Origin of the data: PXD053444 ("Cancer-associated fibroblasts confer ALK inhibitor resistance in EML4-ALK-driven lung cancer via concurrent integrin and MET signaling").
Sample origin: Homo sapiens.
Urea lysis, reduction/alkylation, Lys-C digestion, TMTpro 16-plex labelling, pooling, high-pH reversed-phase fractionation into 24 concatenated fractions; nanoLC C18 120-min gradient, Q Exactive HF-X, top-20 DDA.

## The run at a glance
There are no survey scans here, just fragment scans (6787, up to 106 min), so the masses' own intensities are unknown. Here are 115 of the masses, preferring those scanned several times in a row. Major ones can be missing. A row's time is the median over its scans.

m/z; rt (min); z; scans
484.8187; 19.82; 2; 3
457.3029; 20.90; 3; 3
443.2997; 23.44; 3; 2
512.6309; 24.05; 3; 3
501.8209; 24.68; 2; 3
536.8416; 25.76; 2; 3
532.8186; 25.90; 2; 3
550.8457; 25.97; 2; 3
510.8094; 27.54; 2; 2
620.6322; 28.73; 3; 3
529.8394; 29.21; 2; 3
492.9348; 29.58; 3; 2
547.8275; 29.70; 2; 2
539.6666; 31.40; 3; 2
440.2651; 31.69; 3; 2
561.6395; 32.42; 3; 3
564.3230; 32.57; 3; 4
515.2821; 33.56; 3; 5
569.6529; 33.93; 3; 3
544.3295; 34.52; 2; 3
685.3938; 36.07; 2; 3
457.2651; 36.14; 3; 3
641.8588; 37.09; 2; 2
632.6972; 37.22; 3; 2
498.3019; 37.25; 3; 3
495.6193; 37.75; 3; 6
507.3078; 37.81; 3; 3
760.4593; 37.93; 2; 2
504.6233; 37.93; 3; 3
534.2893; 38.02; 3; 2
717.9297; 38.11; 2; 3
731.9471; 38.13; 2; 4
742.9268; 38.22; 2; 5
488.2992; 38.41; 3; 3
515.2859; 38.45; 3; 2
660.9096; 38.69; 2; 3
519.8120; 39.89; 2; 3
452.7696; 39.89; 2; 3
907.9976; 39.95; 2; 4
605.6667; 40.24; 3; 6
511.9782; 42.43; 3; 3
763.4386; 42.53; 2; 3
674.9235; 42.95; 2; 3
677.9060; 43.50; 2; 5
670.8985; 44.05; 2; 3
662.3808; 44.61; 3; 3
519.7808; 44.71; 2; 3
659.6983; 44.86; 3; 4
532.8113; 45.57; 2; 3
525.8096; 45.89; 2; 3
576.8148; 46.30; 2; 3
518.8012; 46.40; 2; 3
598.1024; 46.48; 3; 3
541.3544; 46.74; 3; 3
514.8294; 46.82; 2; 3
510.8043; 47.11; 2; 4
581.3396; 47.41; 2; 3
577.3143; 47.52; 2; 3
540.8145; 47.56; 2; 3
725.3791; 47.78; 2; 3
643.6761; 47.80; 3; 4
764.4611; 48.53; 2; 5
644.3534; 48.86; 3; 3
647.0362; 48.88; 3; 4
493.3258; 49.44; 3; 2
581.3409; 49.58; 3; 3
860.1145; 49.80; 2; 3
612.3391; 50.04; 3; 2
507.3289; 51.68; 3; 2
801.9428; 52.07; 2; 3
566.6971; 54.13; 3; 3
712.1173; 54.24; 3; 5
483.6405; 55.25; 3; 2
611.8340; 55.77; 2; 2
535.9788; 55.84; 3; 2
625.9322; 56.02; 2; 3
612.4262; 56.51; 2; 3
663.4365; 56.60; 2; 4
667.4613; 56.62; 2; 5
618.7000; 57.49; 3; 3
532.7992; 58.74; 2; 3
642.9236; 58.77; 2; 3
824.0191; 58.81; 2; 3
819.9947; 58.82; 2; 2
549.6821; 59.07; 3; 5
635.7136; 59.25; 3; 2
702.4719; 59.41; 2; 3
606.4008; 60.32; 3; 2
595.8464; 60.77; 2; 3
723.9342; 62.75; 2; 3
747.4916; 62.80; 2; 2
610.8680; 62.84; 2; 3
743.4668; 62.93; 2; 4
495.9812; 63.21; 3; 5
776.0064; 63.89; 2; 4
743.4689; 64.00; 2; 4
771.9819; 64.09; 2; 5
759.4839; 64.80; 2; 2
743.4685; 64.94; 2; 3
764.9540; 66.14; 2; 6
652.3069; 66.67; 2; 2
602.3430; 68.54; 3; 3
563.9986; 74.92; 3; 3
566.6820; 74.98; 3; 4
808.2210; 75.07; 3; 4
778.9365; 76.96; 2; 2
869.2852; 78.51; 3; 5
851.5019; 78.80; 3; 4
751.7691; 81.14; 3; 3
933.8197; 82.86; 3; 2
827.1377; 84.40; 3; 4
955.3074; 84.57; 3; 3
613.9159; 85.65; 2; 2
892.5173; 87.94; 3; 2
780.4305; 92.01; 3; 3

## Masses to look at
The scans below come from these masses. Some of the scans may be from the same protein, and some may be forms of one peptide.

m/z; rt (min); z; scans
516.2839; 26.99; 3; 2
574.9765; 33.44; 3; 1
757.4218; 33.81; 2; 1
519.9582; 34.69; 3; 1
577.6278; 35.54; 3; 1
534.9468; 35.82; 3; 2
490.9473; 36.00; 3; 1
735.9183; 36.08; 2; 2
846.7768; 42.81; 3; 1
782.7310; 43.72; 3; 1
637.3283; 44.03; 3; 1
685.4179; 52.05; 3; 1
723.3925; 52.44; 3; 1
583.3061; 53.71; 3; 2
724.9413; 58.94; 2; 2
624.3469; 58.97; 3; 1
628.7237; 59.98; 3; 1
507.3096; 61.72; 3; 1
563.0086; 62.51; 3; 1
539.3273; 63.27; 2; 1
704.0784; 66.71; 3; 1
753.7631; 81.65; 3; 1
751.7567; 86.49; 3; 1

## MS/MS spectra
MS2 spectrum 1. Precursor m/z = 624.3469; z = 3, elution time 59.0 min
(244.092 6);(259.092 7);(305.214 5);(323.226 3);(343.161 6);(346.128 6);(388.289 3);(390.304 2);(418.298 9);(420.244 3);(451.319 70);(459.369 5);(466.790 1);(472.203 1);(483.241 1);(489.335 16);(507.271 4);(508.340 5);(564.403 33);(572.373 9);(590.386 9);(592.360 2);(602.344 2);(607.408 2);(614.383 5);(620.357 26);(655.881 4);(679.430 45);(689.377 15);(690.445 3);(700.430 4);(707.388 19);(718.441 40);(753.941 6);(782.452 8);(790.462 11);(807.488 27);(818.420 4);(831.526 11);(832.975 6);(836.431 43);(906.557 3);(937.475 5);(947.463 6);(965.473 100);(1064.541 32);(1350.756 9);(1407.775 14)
Assignments: 244.092 is internal-QD | 259.092 is internal-EE | 305.214 is tag ion | 343.161 is internal-VQD | 420.244 is b1 | 451.319 is y1 | 472.203 is internal-EVQD | 507.271 is b2 | 564.403 is y2 | 592.360 is a3 | 602.344 is b3-H2O | 620.357 is b3 | 679.430 is y3 | 689.377 is b4-H2O | 707.388 is b4 | 790.462 is y4-NH3 | 807.488 is y4 | 818.420 is b5-H2O | 836.431 is b5 | 906.557 is y5 | 937.475 is a6 | 947.463 is b6-H2O | 965.473 is b6 | 1064.541 is b7
Best match: (+304.21)-DSLSEEVQDLK(+304.21) (confidence 99%)

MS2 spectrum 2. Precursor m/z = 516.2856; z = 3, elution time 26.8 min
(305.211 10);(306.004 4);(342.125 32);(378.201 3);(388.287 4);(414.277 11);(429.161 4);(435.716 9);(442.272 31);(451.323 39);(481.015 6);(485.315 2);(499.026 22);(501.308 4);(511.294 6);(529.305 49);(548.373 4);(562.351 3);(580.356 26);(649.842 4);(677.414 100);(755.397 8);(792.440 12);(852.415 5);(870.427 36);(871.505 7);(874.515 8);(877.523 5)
Assignments: 305.211 is tag ion | 378.201 is b4++ | 414.277 is a1 | 429.161 is internal-SPED | 435.716 is b5++ | 442.272 is b1 | 451.323 is y1 | 501.308 is a2 | 511.294 is b2-H2O | 529.305 is b2 | 562.351 is y2-H2O | 580.356 is y2 | 677.414 is y3 | 755.397 is b4 | 792.440 is y4 | 852.415 is b5-H2O | 870.427 is b5
Best match: (+304.21)-HSPEDPEK(+304.21) (confidence 99%)

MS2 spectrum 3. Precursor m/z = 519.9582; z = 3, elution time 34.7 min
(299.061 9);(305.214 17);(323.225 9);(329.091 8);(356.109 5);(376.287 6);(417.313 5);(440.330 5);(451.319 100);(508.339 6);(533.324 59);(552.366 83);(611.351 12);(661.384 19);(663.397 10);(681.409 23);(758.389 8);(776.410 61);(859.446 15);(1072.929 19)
Assignments: 305.214 is tag ion | 376.287 is a1 | 451.319 is y1 | 533.324 is b2 | 552.366 is y2 | 661.384 is b3 | 663.397 is y3-H2O | 681.409 is y3 | 776.410 is b4 | 859.446 is b5-H2O
Best match: (+304.21)-VEQDTETK(+304.21) (confidence 99%)

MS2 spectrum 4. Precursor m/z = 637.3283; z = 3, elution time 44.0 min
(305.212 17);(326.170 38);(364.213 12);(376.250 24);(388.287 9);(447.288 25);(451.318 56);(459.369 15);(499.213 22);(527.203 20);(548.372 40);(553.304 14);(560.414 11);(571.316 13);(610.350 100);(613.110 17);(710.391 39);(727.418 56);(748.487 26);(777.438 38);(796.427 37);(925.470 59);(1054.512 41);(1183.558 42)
Assignments: 305.212 is tag ion | 364.213 is y6++ | 376.250 is b1 | 447.288 is b2 | 553.304 is internal-PAEVR | 610.350 is b3 | 710.391 is y6-NH3 | 727.418 is y6 | 796.427 is b4 | 925.470 is b5 | 1054.512 is b6 | 1183.558 is b7
Best match: (+304.21)-AAYWEEEPAEVRR (confidence 99%)

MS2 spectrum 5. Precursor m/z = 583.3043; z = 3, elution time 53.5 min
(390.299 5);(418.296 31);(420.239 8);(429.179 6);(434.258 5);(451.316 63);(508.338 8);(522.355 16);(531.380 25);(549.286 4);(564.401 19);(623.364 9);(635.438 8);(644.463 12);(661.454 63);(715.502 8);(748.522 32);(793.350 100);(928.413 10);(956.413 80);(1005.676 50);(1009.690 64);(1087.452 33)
Assignments: 434.258 is b1 | 451.316 is y1 | 549.286 is b2 | 564.401 is y2 | 661.454 is y3 | 793.350 is b4 | 928.413 is a5 | 956.413 is b5 | 1087.452 is b6
Best match: (+304.21)-EDEDYMPIK(+304.21) (confidence 99%)

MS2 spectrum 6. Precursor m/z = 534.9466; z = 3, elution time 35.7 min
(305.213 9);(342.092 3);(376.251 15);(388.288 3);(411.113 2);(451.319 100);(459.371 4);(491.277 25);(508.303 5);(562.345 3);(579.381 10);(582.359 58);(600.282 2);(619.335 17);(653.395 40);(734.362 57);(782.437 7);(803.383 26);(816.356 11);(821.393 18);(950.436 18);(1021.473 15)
Assignments: 305.213 is tag ion | 376.251 is b1 | 451.319 is y1 | 491.277 is b2 | 582.359 is y2 | 619.335 is b3 | 653.395 is y3 | 734.362 is b4 | 782.437 is y4 | 803.383 is b5-H2O | 821.393 is b5 | 950.436 is b6 | 1021.473 is b7
Best match: (+304.21)-ADQDSEAMK(+304.21) (confidence 99%)

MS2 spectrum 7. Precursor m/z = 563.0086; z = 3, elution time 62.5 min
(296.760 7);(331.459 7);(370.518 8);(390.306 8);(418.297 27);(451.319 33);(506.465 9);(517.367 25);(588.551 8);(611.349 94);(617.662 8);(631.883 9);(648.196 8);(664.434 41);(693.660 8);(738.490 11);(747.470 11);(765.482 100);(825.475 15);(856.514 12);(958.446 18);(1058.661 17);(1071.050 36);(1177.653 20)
Assignments: 390.306 is a1 | 418.297 is b1 | 451.319 is y1 | 517.367 is b2 | 611.349 is y2 | 664.434 is b3 | 747.470 is b4-H2O | 765.482 is b4 | 825.475 is y4 | 1058.661 is b7-H2O
Best match: (+304.21)-IVFTPTIC(+57.02)K(+304.21) (confidence 99%)

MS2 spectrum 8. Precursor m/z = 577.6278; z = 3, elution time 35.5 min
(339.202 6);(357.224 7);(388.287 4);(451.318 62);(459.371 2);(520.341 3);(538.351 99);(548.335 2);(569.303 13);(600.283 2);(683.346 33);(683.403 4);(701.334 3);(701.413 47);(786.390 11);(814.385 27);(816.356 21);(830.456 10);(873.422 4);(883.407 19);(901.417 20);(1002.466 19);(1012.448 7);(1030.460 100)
Assignments: 357.224 is b3 | 451.318 is y1 | 520.341 is y2-H2O | 538.351 is y2 | 569.303 is b5 | 683.346 is b6 | 683.403 is y3-H2O | 701.413 is y3 | 786.390 is a7 | 814.385 is b7 | 830.456 is y4 | 873.422 is a8 | 883.407 is b8-H2O | 901.417 is b8 | 1002.466 is a9 | 1012.448 is b9-H2O | 1030.460 is b9
Best match: SIRPDNMSEYSK(+304.21) (confidence 99%)

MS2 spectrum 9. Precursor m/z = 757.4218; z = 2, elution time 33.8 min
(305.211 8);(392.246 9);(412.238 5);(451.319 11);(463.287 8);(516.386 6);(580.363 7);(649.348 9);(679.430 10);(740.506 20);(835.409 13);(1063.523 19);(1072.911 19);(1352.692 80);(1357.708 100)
Assignments: 392.246 is b1 | 451.319 is y1 | 463.287 is b2 | 580.363 is y2 | 649.348 is b4 | 679.430 is y3 | 835.409 is b6 | 1063.523 is b8
Best match: (+304.21)-SAGEGEVEK(+304.21) (confidence 99%)

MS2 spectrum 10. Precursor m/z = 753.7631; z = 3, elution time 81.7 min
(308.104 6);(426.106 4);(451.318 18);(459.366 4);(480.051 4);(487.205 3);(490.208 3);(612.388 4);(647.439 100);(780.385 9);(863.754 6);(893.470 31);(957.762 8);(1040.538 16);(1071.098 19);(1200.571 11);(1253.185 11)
Assignments: 308.104 is internal-FC(+57.02) | 451.318 is y1 | 647.439 is y3 | 780.385 is b4 | 893.470 is b5 | 1040.538 is b6 | 1200.571 is b7
Best match: (+304.21)-MNETIFC(+57.02)LVSIPVK(+304.21) (confidence 90%)

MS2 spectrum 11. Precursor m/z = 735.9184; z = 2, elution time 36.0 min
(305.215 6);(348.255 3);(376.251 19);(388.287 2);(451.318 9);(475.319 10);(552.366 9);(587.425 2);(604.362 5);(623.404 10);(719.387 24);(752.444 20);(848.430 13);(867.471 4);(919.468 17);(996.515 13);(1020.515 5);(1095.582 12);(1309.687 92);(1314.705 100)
Assignments: 305.215 is tag ion | 348.255 is a1 | 376.251 is b1 | 451.318 is y1 | 475.319 is b2 | 552.366 is y2 | 604.362 is b3 | 623.404 is y3 | 719.387 is b4 | 752.444 is y4 | 848.430 is b5 | 867.471 is y5 | 919.468 is b6 | 996.515 is y6 | 1020.515 is b7 | 1095.582 is y7
Best match: (+304.21)-AVEDEATK(+304.21) (confidence 99%)

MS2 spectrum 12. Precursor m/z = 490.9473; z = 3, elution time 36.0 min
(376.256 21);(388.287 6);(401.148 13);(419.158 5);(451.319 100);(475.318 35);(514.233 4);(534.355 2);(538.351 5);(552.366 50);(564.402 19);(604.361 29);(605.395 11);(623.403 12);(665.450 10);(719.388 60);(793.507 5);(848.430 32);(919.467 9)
Same neutral mass as scan 11, in a different charge state and at about the same time. Shared peaks include that scan's b2, b3, b4, b5, b6, y1, y2 and y3.
Assignments: 451.319 is y1 | 475.318 is b2 | 534.355 is y2-H2O | 552.366 is y2 | 604.361 is b3 | 605.395 is y3-H2O | 623.403 is y3 | 719.388 is b4 | 848.430 is b5 | 919.467 is b6
Best match: (+304.21)-AVEDEATK(+304.21) (confidence 99%)

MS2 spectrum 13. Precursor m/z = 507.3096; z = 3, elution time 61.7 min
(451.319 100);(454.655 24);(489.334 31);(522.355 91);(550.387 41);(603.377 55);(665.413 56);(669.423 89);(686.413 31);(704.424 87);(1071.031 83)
Assignments: 451.319 is y1 | 489.334 is b2 | 522.355 is y2 | 603.377 is b3 | 669.423 is y3 | 686.413 is b4-H2O | 704.424 is b4
Best match: (+304.21)-AINTFFAK(+304.21) (confidence 99%)

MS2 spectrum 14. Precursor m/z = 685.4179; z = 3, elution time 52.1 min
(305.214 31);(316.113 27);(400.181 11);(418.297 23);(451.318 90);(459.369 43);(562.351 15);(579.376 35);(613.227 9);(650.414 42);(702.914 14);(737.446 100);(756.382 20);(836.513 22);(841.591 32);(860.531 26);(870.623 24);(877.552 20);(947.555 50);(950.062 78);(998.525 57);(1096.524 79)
Assignments: 305.214 is tag ion | 418.297 is b1 | 451.318 is y1 | 562.351 is y2-NH3 | 579.376 is y2 | 650.414 is y3 | 702.914 is b10++ | 737.446 is y4 | 836.513 is y5 | 860.531 is b5-NH3 | 877.552 is b5
Best match: (+304.21)-IGRFVVQNVSAQK(+304.21) (confidence 99%)

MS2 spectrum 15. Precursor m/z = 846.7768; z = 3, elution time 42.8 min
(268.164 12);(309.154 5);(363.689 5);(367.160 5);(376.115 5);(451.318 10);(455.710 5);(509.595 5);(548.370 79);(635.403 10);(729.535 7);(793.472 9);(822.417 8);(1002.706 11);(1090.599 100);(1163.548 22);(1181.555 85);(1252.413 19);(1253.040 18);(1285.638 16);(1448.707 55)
Assignments: 268.164 is internal-PAV | 451.318 is y1 | 548.370 is y2 | 635.403 is y3 | 793.472 is y5 | 822.417 is b5 | 1090.599 is y8 | 1163.548 is b10-H2O | 1181.555 is b10 | 1448.707 is b13
Best match: (+304.21)-AETSEGSGSAPAVPEASASPK(+304.21) (confidence 90%)

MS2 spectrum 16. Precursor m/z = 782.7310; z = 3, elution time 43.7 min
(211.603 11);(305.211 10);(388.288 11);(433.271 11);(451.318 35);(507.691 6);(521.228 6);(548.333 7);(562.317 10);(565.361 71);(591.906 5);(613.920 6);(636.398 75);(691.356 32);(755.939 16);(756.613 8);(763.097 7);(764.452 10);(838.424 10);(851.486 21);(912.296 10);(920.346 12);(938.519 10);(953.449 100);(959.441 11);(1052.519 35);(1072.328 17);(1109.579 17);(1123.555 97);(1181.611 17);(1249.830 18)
Assignments: 305.211 is tag ion | 433.271 is b1 | 451.318 is y1 | 548.333 is y2-NH3 | 562.317 is b2 | 565.361 is y2 | 636.398 is y3 | 691.356 is b3 | 764.452 is y4 | 838.424 is b4 | 851.486 is y5 | 938.519 is y6 | 953.449 is b5 | 1052.519 is b6 | 1109.579 is y8 | 1123.555 is b7
Best match: (+304.21)-QEEFDVANNGSSQANK(+304.21) (confidence 99%)

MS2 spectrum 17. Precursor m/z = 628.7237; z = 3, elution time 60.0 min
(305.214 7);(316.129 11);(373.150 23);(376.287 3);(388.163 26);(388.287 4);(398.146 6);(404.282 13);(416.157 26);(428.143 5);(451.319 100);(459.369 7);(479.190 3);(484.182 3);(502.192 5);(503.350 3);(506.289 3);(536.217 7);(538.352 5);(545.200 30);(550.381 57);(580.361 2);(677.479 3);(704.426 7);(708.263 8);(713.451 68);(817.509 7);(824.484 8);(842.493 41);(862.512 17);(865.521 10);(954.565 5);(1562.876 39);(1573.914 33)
Assignments: 305.214 is tag ion | 376.287 is a1 | 404.282 is b1 | 451.319 is y1 | 503.350 is b2 | 580.361 is y2 | 704.426 is b4 | 817.509 is b5 | 865.521 is y4-H2O | 954.565 is y5
Best match: (+304.21)-VVNSILAFREK(+304.21) (confidence 99%)

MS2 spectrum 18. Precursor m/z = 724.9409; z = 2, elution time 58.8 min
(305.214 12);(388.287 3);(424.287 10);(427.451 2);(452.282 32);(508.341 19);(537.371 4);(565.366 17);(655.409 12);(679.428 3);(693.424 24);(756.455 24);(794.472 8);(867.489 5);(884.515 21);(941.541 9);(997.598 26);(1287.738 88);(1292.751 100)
Assignments: 305.214 is tag ion | 424.287 is a1 | 452.282 is b1 | 508.341 is y2 | 537.371 is a2 | 565.366 is b2 | 655.409 is y3 | 693.424 is b3 | 756.455 is y4 | 794.472 is b4 | 867.489 is y5-NH3 | 884.515 is y5 | 941.541 is b5 | 997.598 is y6
Best match: (+304.21)-FIQTFGK(+304.21) (confidence 99%)

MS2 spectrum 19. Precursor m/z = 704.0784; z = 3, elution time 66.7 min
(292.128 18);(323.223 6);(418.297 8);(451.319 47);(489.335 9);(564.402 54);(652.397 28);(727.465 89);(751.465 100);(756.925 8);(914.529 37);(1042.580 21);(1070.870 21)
Assignments: 292.128 is internal-YQ | 418.297 is b1 | 451.319 is y1 | 489.335 is b2 | 564.402 is y2 | 652.397 is b3 | 727.465 is y3 | 751.465 is b4 | 914.529 is b5 | 1042.580 is b6
Best match: (+304.21)-LAYVYQNNIYLK(+304.21) (confidence 99%)

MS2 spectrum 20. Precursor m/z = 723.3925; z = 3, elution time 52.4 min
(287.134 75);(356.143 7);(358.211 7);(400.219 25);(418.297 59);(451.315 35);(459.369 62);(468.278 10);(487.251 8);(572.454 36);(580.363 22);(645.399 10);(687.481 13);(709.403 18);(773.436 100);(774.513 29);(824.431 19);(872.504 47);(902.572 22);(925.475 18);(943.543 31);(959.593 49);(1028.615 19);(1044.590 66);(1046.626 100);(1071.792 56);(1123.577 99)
Assignments: 356.143 is internal-PEE | 418.297 is b1 | 451.315 is y1 | 580.363 is y2 | 709.403 is y3 | 773.436 is b4 | 824.431 is y4 | 872.504 is b5 | 925.475 is y5 | 943.543 is b6 | 1044.590 is b7 | 1123.577 is y7
Best match: (+304.21)-LPEEVATPTTDEEK(+304.21) selected as M+1 (confidence 99%)

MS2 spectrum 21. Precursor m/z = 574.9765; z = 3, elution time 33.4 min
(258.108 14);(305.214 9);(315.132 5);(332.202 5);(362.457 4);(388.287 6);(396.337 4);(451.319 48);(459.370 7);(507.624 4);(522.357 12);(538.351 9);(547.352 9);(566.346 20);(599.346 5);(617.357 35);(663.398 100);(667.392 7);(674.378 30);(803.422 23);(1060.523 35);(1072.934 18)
Assignments: 258.108 is internal-EQ | 305.214 is tag ion | 315.132 is internal-GEQ | 332.202 is y3++ | 451.319 is y1 | 566.346 is y2 | 599.346 is b4-H2O | 617.357 is b4 | 663.398 is y3 | 674.378 is b5 | 803.422 is b6 | 1060.523 is b8
Best match: (+304.21)-GPSAGEQEPDK(+304.21) (confidence 99%)

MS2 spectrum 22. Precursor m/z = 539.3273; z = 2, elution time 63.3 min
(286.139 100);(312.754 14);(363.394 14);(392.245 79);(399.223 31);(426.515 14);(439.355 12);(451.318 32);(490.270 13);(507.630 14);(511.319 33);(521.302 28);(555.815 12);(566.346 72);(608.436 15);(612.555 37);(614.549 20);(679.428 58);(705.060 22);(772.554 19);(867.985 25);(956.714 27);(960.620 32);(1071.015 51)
Assignments: -
Best match: none found

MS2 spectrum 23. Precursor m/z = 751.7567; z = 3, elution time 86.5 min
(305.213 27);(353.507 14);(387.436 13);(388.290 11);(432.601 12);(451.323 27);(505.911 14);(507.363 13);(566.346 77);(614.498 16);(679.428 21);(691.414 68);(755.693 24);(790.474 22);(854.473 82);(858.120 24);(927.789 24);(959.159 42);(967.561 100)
Assignments: -
Best match: none found

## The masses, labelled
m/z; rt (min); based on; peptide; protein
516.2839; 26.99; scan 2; (+304.21)-HSPEDPEK(+304.21); PRKDC
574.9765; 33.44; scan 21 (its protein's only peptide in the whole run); (+304.21)-GPSAGEQEPDK(+304.21); METAP2 (rests on one peptide)
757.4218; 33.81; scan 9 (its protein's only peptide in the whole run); (+304.21)-SAGEGEVEK(+304.21); CWC27 (rests on one peptide)
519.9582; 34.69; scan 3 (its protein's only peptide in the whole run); (+304.21)-VEQDTETK(+304.21); IGF2BP1 (rests on one peptide)
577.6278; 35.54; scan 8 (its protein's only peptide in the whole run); SIRPDNMSEYSK(+304.21); HDAC1 (or a close relative) (rests on one peptide)
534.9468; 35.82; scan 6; (+304.21)-ADQDSEAMK(+304.21); TLN1
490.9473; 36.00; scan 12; (+304.21)-AVEDEATK(+304.21); TLN1
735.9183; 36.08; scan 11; (+304.21)-AVEDEATK(+304.21); TLN1
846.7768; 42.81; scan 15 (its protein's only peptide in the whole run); (+304.21)-AETSEGSGSAPAVPEASASPK(+304.21); MECP2 (rests on one peptide)
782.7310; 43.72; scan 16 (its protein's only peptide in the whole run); (+304.21)-QEEFDVANNGSSQANK(+304.21); TPP2 (rests on one peptide)
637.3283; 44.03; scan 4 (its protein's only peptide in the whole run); (+304.21)-AAYWEEEPAEVRR; SEC23IP (rests on one peptide)
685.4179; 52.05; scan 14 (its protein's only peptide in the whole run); (+304.21)-IGRFVVQNVSAQK(+304.21); HSPH1 (rests on one peptide)
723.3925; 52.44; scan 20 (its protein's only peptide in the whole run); (+304.21)-LPEEVATPTTDEEK(+304.21) selected as M+1; POLR1A (rests on one peptide)
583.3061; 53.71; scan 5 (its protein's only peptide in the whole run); (+304.21)-EDEDYMPIK(+304.21); PPIL4 (rests on one peptide)
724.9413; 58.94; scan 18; (+304.21)-FIQTFGK(+304.21); PRKDC
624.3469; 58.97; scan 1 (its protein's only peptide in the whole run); (+304.21)-DSLSEEVQDLK(+304.21); GOLGB1 (rests on one peptide)
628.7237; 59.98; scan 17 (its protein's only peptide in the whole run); (+304.21)-VVNSILAFREK(+304.21); ACY1 (rests on one peptide)
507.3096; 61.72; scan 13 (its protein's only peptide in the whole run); (+304.21)-AINTFFAK(+304.21); LARP4 (rests on one peptide)
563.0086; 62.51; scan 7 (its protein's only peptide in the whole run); (+304.21)-IVFTPTIC(+57.02)K(+304.21); LTBP2 (rests on one peptide)
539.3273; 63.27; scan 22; unknown; -
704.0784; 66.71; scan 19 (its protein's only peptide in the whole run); (+304.21)-LAYVYQNNIYLK(+304.21); FAP (rests on one peptide)
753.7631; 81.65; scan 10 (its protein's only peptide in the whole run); (+304.21)-MNETIFC(+57.02)LVSIPVK(+304.21); JCAD (rests on one peptide)
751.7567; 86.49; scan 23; unknown; -

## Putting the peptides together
- Scans 2 and 18: 2 peptides of DNA-dependent protein kinase catalytic subunit (PRKDC, P78527). These scans cover residues 693-700 and 3632-3638 of its 4128 residues.
- Scans 6, 11 and 12: 2 peptides of Talin-1 (TLN1, Q9Y490). These scans cover residues 2134-2141 and 2446-2454 of its 2541 residues.